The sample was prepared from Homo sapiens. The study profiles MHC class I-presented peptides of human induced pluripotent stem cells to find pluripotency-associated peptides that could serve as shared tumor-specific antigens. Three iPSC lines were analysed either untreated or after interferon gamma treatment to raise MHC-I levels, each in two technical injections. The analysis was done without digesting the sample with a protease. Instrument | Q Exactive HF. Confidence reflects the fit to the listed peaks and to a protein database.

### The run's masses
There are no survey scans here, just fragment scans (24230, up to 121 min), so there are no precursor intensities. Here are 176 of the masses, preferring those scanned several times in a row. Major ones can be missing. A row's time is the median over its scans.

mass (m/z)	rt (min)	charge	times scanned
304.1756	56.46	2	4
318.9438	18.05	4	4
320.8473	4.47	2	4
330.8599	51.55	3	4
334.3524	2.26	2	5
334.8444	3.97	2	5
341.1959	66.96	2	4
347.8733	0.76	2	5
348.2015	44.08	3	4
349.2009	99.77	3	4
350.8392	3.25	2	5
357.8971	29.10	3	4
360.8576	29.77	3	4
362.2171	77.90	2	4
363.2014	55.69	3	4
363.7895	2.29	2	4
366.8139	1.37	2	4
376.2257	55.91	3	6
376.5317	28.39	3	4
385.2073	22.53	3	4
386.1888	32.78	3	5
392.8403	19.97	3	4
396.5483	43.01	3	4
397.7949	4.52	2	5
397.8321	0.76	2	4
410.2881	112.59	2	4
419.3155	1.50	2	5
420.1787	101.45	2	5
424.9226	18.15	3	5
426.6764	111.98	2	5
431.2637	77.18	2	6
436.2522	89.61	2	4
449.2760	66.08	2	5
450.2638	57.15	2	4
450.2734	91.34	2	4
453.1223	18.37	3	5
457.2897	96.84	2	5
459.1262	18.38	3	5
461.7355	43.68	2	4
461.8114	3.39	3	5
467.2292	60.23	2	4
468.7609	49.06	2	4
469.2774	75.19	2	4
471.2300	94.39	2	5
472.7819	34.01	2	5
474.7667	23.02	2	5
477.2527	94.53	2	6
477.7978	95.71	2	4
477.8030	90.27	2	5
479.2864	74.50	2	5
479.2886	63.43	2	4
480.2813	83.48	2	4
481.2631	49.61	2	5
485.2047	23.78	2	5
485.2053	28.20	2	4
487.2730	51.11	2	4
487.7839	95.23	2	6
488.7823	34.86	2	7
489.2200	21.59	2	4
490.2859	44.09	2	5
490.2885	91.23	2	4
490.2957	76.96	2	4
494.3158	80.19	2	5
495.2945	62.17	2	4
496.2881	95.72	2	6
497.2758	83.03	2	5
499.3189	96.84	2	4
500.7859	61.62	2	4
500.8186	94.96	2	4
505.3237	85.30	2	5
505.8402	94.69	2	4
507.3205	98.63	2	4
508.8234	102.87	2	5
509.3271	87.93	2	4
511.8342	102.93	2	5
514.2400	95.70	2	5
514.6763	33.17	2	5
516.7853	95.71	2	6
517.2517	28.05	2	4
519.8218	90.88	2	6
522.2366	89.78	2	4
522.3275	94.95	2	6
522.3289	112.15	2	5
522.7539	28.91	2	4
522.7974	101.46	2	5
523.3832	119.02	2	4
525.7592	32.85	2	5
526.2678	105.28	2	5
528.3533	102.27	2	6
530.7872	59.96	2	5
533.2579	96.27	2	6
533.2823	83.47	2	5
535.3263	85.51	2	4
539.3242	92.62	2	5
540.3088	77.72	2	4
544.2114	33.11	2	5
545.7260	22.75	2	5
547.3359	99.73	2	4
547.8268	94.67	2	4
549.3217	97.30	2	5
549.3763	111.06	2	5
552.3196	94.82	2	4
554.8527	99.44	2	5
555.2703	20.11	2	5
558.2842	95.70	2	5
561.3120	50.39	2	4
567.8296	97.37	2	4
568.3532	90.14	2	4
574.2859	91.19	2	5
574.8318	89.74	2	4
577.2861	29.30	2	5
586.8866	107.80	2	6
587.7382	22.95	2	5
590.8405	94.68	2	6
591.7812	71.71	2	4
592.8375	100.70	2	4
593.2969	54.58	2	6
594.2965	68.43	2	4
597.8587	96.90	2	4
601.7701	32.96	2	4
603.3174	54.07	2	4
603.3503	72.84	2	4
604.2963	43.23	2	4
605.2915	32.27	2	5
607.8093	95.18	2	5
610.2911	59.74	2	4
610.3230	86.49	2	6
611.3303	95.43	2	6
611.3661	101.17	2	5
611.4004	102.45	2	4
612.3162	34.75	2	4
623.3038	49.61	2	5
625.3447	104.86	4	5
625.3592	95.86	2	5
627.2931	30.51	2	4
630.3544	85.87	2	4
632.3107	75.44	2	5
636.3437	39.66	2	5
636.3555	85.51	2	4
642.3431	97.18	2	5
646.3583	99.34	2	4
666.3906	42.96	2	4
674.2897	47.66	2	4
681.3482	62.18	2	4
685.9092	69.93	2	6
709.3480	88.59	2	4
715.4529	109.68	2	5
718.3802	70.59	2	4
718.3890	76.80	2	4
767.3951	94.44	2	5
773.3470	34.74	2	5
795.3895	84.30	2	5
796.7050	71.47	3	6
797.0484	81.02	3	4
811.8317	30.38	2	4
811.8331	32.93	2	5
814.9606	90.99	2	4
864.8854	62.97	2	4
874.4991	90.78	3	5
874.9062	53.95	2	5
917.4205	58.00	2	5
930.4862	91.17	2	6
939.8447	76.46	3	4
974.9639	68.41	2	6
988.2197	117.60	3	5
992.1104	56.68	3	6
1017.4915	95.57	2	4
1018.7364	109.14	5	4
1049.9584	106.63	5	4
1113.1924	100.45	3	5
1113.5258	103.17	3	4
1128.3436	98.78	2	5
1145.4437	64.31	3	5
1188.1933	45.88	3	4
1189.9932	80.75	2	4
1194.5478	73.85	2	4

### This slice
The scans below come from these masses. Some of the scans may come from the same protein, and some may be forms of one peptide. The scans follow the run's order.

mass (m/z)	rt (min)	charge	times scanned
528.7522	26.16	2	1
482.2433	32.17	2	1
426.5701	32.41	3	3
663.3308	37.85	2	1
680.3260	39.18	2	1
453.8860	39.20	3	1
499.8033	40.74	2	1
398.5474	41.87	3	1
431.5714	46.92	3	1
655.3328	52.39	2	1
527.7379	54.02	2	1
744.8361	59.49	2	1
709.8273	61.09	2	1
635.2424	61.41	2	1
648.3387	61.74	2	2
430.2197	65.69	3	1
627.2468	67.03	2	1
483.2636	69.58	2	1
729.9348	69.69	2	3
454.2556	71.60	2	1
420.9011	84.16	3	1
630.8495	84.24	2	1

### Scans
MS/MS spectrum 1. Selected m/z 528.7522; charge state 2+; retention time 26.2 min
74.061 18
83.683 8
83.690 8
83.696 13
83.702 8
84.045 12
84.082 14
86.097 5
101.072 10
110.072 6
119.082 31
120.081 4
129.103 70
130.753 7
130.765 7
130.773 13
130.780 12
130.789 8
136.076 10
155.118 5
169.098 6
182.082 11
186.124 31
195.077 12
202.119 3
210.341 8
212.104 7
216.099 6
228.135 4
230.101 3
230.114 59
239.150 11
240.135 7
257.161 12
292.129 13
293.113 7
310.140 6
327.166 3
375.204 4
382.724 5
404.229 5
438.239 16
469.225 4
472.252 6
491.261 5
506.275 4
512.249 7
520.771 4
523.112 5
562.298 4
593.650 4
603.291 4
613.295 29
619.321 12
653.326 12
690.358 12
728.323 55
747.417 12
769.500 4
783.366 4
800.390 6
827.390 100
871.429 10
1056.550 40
Ranked matches:
1. TQVDTSRSY | 0.99
From: Leucine-rich repeat neuronal protein 1 (LRRN1, Q6UXK5)
Peak labels:
- a1, 74.061
- immonium Q-NH3, 84.045
- immonium Q, 101.072
- immonium Y, 136.076
- y1, 182.082
- a2, 202.119
- b2-H2O, 212.104
- b2, 230.114
- y8-H2O++, 469.225
- y4, 512.249
- y5, 613.295
- y6, 728.323
- y7, 827.390
Looks chimeric with: GKAFSQKQY, charge 2, m/z 528.78; its peaks: b2 186.124, b3 257.161, y2 310.140, b4 404.229, y3 438.239, b5 491.261, b6 619.321, y5 653.326, b7 747.417, y6 800.390, y7 871.429

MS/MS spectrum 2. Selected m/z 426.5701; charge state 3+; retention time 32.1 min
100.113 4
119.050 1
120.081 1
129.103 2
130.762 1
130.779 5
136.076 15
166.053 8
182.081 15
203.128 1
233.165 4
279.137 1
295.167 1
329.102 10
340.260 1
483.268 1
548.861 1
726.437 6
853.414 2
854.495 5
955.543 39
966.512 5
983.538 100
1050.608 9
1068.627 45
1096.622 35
Ranked matches:
1. RKIGRDQELY | 0.90
From: Threonine--tRNA ligase 1, cytoplasmic (TARS1, P26639)
Peak labels:
- immonium Y, 136.076
- y1, 182.081
- y2, 295.167
- b8-H2O++, 483.268
- b6, 726.437
- b7, 854.495
- a8, 955.543
- b8-NH3, 966.512
- b8, 983.538
- a9, 1068.627
- b9, 1096.622

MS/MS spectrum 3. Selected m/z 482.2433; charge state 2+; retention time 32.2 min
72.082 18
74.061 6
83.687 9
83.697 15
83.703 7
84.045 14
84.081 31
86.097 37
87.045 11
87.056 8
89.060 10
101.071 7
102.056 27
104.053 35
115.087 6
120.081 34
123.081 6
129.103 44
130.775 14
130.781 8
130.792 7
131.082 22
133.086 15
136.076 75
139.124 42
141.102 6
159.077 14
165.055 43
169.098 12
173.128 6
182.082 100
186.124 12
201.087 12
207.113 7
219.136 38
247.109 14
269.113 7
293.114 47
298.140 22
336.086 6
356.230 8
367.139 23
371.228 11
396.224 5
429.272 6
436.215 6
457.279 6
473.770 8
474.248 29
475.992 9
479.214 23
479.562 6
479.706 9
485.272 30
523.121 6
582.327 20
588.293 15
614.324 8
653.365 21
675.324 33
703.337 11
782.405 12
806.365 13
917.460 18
Ranked matches:
1. GKVAEPAEY | 0.99
From: Zinc finger protein 516 (ZNF516, Q92618)
Peak labels:
- immonium V, 72.082
- immonium E-H2O, 84.045
- immonium K-NH3, 84.081
- immonium E, 102.056
- immonium Y, 136.076
- b2-NH3, 169.098
- y1, 182.082
- b2, 186.124
- y2-H2O, 293.114
- internal AEP, 298.140
- b4, 356.230
- a5, 457.279
- y4, 479.214
- b5, 485.272
- b6, 582.327
- b7, 653.365
- b8, 782.405

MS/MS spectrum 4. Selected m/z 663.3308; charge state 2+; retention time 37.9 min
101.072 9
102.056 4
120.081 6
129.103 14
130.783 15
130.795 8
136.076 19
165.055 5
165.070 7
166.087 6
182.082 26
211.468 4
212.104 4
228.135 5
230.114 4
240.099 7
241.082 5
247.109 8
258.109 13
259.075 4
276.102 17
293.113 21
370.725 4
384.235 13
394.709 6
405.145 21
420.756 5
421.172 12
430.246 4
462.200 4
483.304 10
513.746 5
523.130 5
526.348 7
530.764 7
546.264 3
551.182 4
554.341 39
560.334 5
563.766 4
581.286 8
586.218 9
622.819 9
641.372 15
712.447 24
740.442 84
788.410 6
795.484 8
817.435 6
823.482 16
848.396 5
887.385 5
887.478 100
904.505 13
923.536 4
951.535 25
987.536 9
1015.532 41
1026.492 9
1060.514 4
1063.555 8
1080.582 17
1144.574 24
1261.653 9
Ranked matches:
1. VQRVASVM[Oxidation]QEY | 0.99
From: Proteasome subunit alpha type-2 (PSMA2, P25787)
Peak labels:
- immonium Q, 101.072
- immonium E, 102.056
- immonium Y, 136.076
- y1, 182.082
- b2, 228.135
- internal QE-CO, 230.114
- internal QE-H2O, 240.099
- internal VM[Oxidation], 247.109
- internal QE, 258.109
- internal M[Oxidation]Q, 276.102
- y2-H2O, 293.113
- b7++, 370.725
- b3, 384.235
- internal M[Oxidation]QE, 405.145
- y3-H2O, 421.172
- internal SVM[Oxidation]Q, 462.200
- b4, 483.304
- a5, 526.348
- b5, 554.341
- y4, 586.218
- b6, 641.372
- a7, 712.447
- b7, 740.442
- b8-CH4SO, 823.482
- b8, 887.478
- b9-CH4SO, 951.535
- a9, 987.536
- b9, 1015.532
- b10-CH4SO, 1080.582
- b10, 1144.574

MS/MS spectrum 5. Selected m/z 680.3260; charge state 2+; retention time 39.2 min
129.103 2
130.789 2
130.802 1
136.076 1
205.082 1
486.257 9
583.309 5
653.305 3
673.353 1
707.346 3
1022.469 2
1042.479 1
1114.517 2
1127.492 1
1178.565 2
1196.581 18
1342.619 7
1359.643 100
Ranked matches:
1. SKYGRDWERY | 0.90
From: 7-dehydrocholesterol reductase (DHCR7, Q9UBM7)
Peak labels:
- immonium Y, 136.076
- y4, 653.305
- b6, 707.346
- b8, 1022.469
- y8-NH3, 1127.492
- b9, 1178.565
- precursor, 1359.643

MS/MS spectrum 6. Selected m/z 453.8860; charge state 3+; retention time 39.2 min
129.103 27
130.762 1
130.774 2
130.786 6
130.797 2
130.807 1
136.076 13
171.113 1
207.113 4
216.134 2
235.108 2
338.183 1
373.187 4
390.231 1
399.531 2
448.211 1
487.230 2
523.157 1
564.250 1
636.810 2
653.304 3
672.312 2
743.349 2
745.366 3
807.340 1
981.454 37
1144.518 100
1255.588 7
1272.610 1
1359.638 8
Ranked matches:
1. SKYGRDWERY | 0.99
From: 7-dehydrocholesterol reductase (DHCR7, Q9UBM7)
Peak labels:
- immonium Y, 136.076
- b2, 216.134
- y2, 338.183
- precursor-NH3+++, 448.211
- y8-NH3++, 564.250
- y9++, 636.810
- y4, 653.304
- y7, 981.454
- y8, 1144.518
- y9-NH3, 1255.588
- y9, 1272.610
- precursor, 1359.638

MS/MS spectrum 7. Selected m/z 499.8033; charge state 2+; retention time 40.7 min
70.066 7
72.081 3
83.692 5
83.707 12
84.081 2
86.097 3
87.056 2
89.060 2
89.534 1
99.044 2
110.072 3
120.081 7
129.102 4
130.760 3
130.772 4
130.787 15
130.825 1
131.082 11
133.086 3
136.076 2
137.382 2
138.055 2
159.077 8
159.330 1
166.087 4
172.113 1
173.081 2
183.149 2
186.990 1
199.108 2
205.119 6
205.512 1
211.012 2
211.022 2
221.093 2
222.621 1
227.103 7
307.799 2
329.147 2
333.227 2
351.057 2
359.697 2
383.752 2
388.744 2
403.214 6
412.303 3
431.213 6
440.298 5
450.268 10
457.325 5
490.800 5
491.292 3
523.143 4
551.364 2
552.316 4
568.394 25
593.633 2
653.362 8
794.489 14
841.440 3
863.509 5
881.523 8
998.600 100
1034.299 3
Ranked matches:
1. RLGIKPESV | 0.99
From: Cysteine and glycine-rich protein 2 (CSRP2, Q16527)
Peak labels:
- immonium P, 70.066
- immonium V, 72.081
- immonium K-NH3, 84.081
- immonium L/I, 86.097
- y2, 205.119
- b6++, 333.227
- b7-H2O++, 388.744
- a4, 412.303
- y4, 431.213
- b4, 440.298
- precursor-H2O++, 490.800
- precursor-NH3++, 491.292
- b5-NH3, 551.364
- b5, 568.394
- b7, 794.489
- b8-H2O, 863.509
- b8, 881.523
- precursor, 998.600

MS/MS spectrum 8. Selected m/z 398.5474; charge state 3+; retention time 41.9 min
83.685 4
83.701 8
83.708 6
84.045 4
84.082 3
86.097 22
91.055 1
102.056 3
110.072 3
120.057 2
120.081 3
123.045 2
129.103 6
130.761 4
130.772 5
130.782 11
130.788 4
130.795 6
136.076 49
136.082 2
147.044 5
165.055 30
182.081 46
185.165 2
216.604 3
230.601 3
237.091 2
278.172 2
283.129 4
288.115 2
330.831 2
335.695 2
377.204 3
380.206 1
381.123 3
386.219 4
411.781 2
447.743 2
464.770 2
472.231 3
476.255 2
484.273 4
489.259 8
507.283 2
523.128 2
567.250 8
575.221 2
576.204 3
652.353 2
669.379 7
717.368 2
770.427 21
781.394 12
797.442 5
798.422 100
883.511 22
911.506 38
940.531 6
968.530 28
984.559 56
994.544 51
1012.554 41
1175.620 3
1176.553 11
Ranked matches:
1. RLRENELTY | 0.95
From: CD59 glycoprotein (CD59, P13987)
Peak labels:
- immonium E-H2O, 84.045
- immonium L/I, 86.097
- immonium E, 102.056
- immonium Y, 136.076
- y1, 182.081
- b4++, 278.172
- y2, 283.129
- b7-NH3++, 447.743
- b5-NH3, 652.353
- b5, 669.379
- a6, 770.427
- b6-NH3, 781.394
- b6, 798.422
- a7, 883.511
- b7, 911.506
- a8, 984.559
- b8-H2O, 994.544
- b8, 1012.554

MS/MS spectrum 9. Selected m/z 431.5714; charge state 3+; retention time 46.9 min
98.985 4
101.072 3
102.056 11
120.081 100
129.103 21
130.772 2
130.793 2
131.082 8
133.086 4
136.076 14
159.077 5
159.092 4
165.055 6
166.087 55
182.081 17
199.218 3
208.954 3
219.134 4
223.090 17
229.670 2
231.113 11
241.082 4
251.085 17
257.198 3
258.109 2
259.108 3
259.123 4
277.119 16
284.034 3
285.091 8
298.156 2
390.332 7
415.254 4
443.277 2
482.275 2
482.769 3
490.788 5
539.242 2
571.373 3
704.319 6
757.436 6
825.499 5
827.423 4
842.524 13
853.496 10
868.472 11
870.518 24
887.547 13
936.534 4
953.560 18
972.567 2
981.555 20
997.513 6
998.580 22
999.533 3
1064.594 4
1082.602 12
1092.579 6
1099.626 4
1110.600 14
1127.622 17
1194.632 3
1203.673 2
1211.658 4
Ranked matches:
1. KKWKGEIQEF | 0.99
From: Rho-related GTP-binding protein RhoE (RND3, P61587)
Peak labels:
- immonium Q, 101.072
- immonium E, 102.056
- immonium F, 120.081
- b2++, 129.103
- immonium W, 159.092
- y1, 166.087
- b2, 257.198
- internal QE, 258.109
- y2-H2O, 277.119
- b3, 443.277
- b8-H2O++, 490.788
- b4, 571.373
- b6, 757.436
- a7, 842.524
- b7-NH3, 853.496
- b7, 870.518
- b8-NH3, 981.555
- b8, 998.580
- a9, 1099.626
- b9-NH3, 1110.600
- b9, 1127.622

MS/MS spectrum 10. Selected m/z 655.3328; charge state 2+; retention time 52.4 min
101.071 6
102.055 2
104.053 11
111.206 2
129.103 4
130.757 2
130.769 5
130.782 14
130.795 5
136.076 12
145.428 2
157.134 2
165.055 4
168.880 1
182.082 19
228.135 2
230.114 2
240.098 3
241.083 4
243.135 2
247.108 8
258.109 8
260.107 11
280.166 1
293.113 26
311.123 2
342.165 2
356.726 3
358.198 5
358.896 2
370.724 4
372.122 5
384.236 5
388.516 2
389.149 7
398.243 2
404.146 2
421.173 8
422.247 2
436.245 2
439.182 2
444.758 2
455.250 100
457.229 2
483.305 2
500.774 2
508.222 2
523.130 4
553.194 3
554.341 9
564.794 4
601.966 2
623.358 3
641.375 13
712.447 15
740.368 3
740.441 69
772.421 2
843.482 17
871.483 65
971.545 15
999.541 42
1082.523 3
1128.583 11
Compared with scan 4, this peptide measures about 16.00 Da lighter. Recurring here: that scan's b2, b3, b4, b5, b6, b7, b7++ and y1. Moved by the same mass: that scan's b8 to 871.483, b9 to 999.541, b10 to 1128.583.
Ranked matches:
1. VQRVASVMQEY | 0.99
From: Proteasome subunit alpha type-2 (PSMA2, P25787)
Peak labels:
- immonium Q, 101.071
- immonium E, 102.055
- immonium M, 104.053
- immonium Y, 136.076
- y1, 182.082
- b2, 228.135
- internal QE-CO, 230.114
- internal QE-H2O, 240.098
- internal QE, 258.109
- internal MQ, 260.107
- y2-H2O, 293.113
- y2, 311.123
- b7++, 370.724
- b3, 384.236
- internal MQE, 389.149
- y3-H2O, 421.173
- b8++, 436.245
- y3, 439.182
- b4, 483.305
- y4-NH3, 553.194
- b5, 554.341
- b10++, 564.794
- b6-H2O, 623.358
- b6, 641.375
- a7, 712.447
- b7, 740.441
- a8, 843.482
- b8, 871.483
- a9, 971.545
- b9, 999.541
- y9, 1082.523
- b10, 1128.583

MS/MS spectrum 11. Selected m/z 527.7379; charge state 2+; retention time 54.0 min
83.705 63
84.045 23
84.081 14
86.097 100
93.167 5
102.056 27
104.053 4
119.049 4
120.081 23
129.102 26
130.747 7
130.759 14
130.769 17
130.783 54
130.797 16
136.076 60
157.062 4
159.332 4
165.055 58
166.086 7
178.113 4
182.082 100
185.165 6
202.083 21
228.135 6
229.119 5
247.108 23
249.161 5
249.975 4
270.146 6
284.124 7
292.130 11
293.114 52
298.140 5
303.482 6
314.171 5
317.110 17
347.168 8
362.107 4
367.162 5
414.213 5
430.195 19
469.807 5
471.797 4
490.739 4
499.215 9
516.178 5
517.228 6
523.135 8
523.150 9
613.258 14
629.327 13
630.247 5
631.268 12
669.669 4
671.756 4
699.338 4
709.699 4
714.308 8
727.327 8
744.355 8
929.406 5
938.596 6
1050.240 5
Ranked matches:
1. NSDLSNIEY | 0.99
From: Protocadherin Fat 3 (FAT3, Q8TDW7)
Peak labels:
- immonium E-H2O, 84.045
- immonium L/I, 86.097
- immonium E, 102.056
- immonium Y, 136.076
- y1, 182.082
- b2, 202.083
- internal NI, 228.135
- internal DL, 229.119
- y2-H2O, 293.114
- b3, 317.110
- b4, 430.195
- b5-H2O, 499.215
- b5, 517.228
- b6-H2O, 613.258
- b6, 631.268
- b7-NH3, 727.327
- b7, 744.355

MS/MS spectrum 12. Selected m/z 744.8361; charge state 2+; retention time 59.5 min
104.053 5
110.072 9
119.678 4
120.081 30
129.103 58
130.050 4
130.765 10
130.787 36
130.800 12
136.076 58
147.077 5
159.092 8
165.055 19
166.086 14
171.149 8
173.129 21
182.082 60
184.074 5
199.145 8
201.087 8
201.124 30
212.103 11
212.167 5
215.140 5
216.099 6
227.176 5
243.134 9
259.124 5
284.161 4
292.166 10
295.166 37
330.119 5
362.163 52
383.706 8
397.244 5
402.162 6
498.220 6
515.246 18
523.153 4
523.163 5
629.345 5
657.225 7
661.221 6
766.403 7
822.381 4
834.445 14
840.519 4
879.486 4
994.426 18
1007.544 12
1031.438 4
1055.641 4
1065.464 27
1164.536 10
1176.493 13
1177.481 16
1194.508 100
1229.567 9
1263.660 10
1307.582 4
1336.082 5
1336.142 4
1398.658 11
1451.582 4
Ranked matches:
1. YKWENTGDAELY | 0.98
From: CD2 antigen cytoplasmic tail-binding protein 2 (CD2BP2, O95400)
Peak labels:
- immonium Y, 136.076
- immonium W, 159.092
- y1, 182.082
- b2, 292.166
- y2, 295.166
- internal ENTG, 402.162
- b6, 822.381
- b8, 994.426
- b9, 1065.464
- b10-H2O, 1176.493
- b10-NH3, 1177.481
- b10, 1194.508
- b11, 1307.582

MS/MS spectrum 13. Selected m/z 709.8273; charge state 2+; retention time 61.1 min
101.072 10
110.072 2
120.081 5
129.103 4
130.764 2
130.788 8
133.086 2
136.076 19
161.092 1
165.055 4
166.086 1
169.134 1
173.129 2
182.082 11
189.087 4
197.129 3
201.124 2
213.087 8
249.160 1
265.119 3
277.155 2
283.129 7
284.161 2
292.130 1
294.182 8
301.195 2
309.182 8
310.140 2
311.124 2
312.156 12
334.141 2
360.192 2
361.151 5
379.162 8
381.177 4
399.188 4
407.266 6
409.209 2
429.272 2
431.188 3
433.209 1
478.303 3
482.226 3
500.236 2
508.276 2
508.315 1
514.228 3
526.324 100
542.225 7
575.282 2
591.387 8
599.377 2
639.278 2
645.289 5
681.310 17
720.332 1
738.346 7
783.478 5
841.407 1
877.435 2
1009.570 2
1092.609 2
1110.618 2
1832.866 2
Ranked matches:
1. YSQYPVPDVSTY | 0.99
From: RNA-binding protein 10 (RBM10, P98175)
Peak labels:
- immonium Q, 101.072
- immonium Y, 136.076
- y1, 182.082
- y2-H2O, 265.119
- y2, 283.129
- internal PVP, 294.182
- internal VPD, 312.156
- internal YPV, 360.192
- b3-H2O, 361.151
- b3, 379.162
- internal PDVS, 399.188
- internal PVPD, 409.209
- internal PDVST, 500.236
- internal PVPDV, 508.276
- a4, 514.228
- b4, 542.225
- b5, 639.278
- y6, 681.310
- b6-H2O, 720.332
- b6, 738.346
- y8, 877.435

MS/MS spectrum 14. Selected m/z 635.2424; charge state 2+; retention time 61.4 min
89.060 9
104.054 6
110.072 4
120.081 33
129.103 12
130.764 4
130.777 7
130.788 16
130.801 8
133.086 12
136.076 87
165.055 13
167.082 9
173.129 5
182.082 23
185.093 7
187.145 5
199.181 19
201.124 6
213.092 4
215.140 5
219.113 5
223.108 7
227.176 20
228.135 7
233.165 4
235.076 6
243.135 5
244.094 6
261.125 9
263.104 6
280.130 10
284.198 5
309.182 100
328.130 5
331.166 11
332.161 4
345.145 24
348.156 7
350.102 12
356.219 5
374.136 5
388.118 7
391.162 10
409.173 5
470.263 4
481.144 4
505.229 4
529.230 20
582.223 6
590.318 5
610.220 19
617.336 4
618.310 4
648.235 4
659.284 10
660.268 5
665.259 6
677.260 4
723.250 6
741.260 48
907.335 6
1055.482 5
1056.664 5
Ranked matches:
1. M[Oxidation]SDPYMPSYY | 0.99
From: YTH domain-containing family protein 3 (YTHDF3, Q7Z739)
Peak labels:
- immonium M, 104.054
- immonium Y, 136.076
- y1, 182.082
- b2, 235.076
- y2, 345.145
- internal PSY, 348.156
- b3, 350.102
- y4, 529.230
- a5, 582.223
- b5, 610.220
- y5, 660.268
- b6-CH4SO, 677.260
- b6-H2O, 723.250
- b6, 741.260
- b8-H2O, 907.335

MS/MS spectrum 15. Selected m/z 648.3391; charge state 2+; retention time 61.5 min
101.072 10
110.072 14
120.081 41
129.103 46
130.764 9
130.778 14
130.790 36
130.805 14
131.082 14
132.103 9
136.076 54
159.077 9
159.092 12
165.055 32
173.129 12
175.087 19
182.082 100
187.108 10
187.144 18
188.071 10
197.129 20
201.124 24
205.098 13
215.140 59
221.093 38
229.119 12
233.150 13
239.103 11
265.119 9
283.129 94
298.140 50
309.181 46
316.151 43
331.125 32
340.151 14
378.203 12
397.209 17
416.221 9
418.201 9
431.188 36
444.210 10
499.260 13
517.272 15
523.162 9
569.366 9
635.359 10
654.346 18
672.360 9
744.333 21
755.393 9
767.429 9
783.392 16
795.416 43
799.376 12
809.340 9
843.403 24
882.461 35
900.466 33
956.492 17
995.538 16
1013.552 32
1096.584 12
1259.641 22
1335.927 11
Ranked matches:
1. ELDSKVEVLTY | 0.90
From: Sorting nexin-7 (SNX7, Q9UNH6)
Peak labels:
- immonium Y, 136.076
- y1, 182.082
- a2, 215.140
- y2-H2O, 265.119
- y2, 283.129
- internal LDS-H2O, 298.140
- internal LDS, 316.151
- b3-H2O, 340.151
- y3-H2O, 378.203
- b6-H2O, 654.346
- b6, 672.360
- b7-H2O, 783.392
- b8-H2O, 882.461
- b8, 900.466
- b9-H2O, 995.538
- b9, 1013.552
- b10-H2O, 1096.584

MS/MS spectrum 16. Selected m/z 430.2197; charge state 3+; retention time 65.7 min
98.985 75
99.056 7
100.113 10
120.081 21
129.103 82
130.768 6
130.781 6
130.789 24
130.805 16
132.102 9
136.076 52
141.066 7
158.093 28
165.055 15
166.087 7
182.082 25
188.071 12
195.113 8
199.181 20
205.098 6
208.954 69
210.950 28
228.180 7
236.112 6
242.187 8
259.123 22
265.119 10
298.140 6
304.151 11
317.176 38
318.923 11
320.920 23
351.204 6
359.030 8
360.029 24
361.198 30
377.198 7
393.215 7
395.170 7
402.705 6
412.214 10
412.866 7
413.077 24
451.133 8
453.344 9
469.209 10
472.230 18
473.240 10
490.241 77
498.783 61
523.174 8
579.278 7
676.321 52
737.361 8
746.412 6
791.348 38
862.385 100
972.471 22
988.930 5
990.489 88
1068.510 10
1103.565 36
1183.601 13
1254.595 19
Ranked matches:
1. NALKADWERW | 0.99
From: Sorting nexin-7 (SNX7, Q9UNH6)
Peak labels:
- a2, 158.093
- y1, 205.098
- y2, 361.198
- y3-H2O, 472.230
- y3, 490.241
- y4, 676.321
- y5, 791.348
- y6, 862.385
- y7-H2O, 972.471
- y7, 990.489
- y8, 1103.565

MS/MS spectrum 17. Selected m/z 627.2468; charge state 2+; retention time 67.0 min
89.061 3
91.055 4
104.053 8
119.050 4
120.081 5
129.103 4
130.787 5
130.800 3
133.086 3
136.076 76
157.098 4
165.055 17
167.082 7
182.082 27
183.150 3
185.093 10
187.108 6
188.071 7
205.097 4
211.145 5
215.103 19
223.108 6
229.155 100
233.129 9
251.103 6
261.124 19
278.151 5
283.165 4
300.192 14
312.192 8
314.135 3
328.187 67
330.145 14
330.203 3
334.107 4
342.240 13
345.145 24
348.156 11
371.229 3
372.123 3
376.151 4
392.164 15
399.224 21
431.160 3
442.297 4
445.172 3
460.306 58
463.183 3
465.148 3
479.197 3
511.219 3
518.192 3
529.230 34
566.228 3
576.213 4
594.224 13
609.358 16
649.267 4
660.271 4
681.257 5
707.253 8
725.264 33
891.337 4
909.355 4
Compared with scan 14, this peptide measures about 15.99 Da lighter. The peaks in common include that scan's y1, y2, y4 and y5. Moved by the same mass: scan 14's b3 to 334.107, b5 to 594.224, b6 to 725.264.
Ranked matches:
1. MSDPYMPSYY | 0.99
From: YTH domain-containing family protein 3 (YTHDF3, Q7Z739)
Peak labels:
- immonium M, 104.053
- immonium Y, 136.076
- y1, 182.082
- internal PSY-H2O, 330.145
- b3, 334.107
- y2, 345.145
- internal PSY, 348.156
- internal DPY, 376.151
- internal PYM, 392.164
- b4, 431.160
- internal SDPY, 463.183
- internal YMPS, 479.197
- y4-H2O, 511.219
- y4, 529.230
- a5, 566.228
- b5-H2O, 576.213
- b5, 594.224
- y5, 660.271
- b6-H2O, 707.253
- b6, 725.264
- b8-H2O, 891.337
- b8, 909.355

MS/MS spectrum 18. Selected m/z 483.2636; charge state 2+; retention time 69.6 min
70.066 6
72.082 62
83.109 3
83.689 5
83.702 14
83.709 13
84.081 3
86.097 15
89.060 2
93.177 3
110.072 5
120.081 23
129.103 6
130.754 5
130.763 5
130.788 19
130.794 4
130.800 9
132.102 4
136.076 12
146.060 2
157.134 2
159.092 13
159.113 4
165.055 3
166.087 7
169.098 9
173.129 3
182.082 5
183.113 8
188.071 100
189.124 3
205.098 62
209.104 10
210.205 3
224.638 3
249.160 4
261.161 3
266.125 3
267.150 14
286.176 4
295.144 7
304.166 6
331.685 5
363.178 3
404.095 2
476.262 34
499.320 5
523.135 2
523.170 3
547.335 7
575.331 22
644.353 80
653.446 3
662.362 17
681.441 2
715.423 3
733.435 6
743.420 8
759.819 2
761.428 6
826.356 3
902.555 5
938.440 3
Ranked matches:
1. HAGPIVSVW | 0.99
From: Regulation of nuclear pre-mRNA domain-containing protein 1B (RPRD1B, Q9NQG5)
Peak labels:
- immonium P, 70.066
- immonium V, 72.082
- immonium L/I, 86.097
- immonium H, 110.072
- immonium W, 159.092
- y1, 205.098
- b2, 209.104
- b3, 266.125
- internal VSV, 286.176
- y2, 304.166
- b7++, 331.685
- b4, 363.178
- b5, 476.262
- a6, 547.335
- b6, 575.331
- b7-H2O, 644.353
- b7, 662.362
- a8, 733.435
- b8-H2O, 743.420
- b8, 761.428

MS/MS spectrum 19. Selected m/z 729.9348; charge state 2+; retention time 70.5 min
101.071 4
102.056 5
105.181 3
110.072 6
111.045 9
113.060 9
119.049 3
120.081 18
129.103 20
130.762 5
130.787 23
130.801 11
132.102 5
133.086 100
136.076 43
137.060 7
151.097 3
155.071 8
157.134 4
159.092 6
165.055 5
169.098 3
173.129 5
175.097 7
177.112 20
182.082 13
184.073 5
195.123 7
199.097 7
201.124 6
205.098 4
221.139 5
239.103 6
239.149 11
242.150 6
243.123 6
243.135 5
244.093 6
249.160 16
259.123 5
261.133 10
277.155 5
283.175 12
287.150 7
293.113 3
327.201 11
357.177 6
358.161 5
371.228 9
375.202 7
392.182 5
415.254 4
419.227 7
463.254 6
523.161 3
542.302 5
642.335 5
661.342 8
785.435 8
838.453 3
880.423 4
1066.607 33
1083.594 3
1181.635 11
Ranked matches: no peptide assigned

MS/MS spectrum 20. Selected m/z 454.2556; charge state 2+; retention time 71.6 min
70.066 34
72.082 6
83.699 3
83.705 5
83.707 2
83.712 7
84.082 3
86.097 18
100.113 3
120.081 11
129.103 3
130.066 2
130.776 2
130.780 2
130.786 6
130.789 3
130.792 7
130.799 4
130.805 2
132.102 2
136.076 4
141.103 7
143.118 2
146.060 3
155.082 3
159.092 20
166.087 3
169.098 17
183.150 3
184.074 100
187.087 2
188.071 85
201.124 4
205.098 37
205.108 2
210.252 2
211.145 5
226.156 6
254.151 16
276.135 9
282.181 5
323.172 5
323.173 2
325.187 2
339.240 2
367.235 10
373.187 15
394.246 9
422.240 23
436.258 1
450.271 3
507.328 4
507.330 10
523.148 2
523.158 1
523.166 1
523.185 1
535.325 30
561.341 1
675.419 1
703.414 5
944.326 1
Ranked matches:
1. LPAPGVPAW | 0.99
From: Male-enhanced antigen 1 (MEA1, Q16626)
Peak labels:
- immonium P, 70.066
- immonium V, 72.082
- immonium L/I, 86.097
- immonium W, 159.092
- a2, 183.150
- y1-H2O, 187.087
- y1, 205.098
- b2, 211.145
- internal PGV, 254.151
- y2, 276.135
- b3, 282.181
- internal PAPG, 323.172
- internal APGV, 325.187
- y3, 373.187
- internal PAPGV, 422.240
- b5, 436.258
- a6, 507.330
- b6, 535.325
- a8, 675.419
- b8, 703.414

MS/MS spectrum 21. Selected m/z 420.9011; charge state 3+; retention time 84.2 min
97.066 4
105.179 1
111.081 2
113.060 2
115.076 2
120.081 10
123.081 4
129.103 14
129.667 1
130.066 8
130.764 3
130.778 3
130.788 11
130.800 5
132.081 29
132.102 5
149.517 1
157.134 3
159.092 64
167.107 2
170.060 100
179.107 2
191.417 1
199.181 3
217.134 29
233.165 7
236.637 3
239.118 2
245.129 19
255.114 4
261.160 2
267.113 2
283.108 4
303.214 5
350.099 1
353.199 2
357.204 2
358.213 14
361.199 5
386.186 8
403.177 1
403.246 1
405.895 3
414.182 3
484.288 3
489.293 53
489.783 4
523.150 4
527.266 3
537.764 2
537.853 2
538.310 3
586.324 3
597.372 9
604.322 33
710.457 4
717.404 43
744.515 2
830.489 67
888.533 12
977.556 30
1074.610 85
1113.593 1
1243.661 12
Ranked matches:
1. WPFLIDKRW | 0.99
From: Methionine adenosyltransferase 2 subunit beta (MAT2B, Q9NZL9)
Peak labels:
- immonium F, 120.081
- immonium W, 159.092
- internal PF-CO, 217.134
- internal FL-CO, 233.165
- y3-NH3++, 236.637
- internal PF, 245.129
- internal FL, 261.160
- internal PFL, 358.213
- y2, 361.199
- y3, 489.293
- internal PFLID, 586.324
- y4, 604.322
- y5, 717.404
- y6, 830.489
- y7, 977.556
- y8, 1074.610

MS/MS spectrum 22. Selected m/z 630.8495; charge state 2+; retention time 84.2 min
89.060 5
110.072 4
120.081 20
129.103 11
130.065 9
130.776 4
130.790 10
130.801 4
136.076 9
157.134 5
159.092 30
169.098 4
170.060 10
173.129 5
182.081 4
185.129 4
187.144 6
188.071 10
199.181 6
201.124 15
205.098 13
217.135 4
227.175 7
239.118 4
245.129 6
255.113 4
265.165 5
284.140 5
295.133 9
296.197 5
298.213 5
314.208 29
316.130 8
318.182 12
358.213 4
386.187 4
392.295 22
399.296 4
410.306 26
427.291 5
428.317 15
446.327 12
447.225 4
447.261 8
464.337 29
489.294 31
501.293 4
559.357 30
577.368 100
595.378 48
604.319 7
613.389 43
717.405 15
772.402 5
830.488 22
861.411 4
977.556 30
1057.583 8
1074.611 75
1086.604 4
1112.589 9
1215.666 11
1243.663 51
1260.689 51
Same neutral mass as scan 21, in a different charge state and at about the same time. The peaks in common include that scan's y3, y4, y5, y6, y7 and y8.
Ranked matches:
1. WPFLIDKRW | 0.99
From: Methionine adenosyltransferase 2 subunit beta (MAT2B, Q9NZL9)
Peak labels:
- immonium F, 120.081
- immonium W, 159.092
- y1, 205.098
- b2, 284.140
- internal PFL, 358.213
- y3, 489.294
- y4, 604.319
- y5, 717.405
- b6, 772.402
- y6, 830.488
- y7, 977.556
- y8-NH3, 1057.583
- y8, 1074.611
- precursor, 1260.689

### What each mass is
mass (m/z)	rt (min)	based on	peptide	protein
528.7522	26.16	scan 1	TQVDTSRSY	LRRN1
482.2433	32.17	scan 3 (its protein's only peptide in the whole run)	GKVAEPAEY	ZNF516 (rests on one peptide)
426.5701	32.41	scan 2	RKIGRDQELY	TARS1
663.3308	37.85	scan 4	VQRVASVM[Oxidation]QEY	PSMA2
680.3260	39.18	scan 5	SKYGRDWERY	DHCR7
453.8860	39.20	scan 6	SKYGRDWERY	DHCR7
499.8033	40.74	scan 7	RLGIKPESV	CSRP2
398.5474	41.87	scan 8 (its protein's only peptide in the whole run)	RLRENELTY	CD59 (rests on one peptide)
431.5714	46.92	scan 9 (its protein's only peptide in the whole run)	KKWKGEIQEF	RND3 (rests on one peptide)
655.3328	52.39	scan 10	VQRVASVMQEY	PSMA2
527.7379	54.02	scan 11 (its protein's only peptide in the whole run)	NSDLSNIEY	FAT3 (rests on one peptide)
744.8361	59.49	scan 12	YKWENTGDAELY	CD2BP2
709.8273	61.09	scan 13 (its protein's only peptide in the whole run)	YSQYPVPDVSTY	RBM10 (rests on one peptide)
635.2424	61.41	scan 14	M[Oxidation]SDPYMPSYY	YTHDF3
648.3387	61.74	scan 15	ELDSKVEVLTY	SNX7
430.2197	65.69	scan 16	NALKADWERW	SNX7
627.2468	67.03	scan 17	MSDPYMPSYY	YTHDF3
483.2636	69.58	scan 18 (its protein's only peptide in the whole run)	HAGPIVSVW	RPRD1B (rests on one peptide)
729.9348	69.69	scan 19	not assigned	-
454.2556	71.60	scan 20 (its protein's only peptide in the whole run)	LPAPGVPAW	MEA1 (rests on one peptide)
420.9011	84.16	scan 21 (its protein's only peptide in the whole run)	WPFLIDKRW	MAT2B (rests on one peptide)
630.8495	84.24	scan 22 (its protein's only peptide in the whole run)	WPFLIDKRW	MAT2B (rests on one peptide)

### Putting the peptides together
- Scans 15 and 16: 2 peptides of Sorting nexin-7 (SNX7, Q9UNH6). These scans cover residues 294-304 and 328-337 of its 387 residues.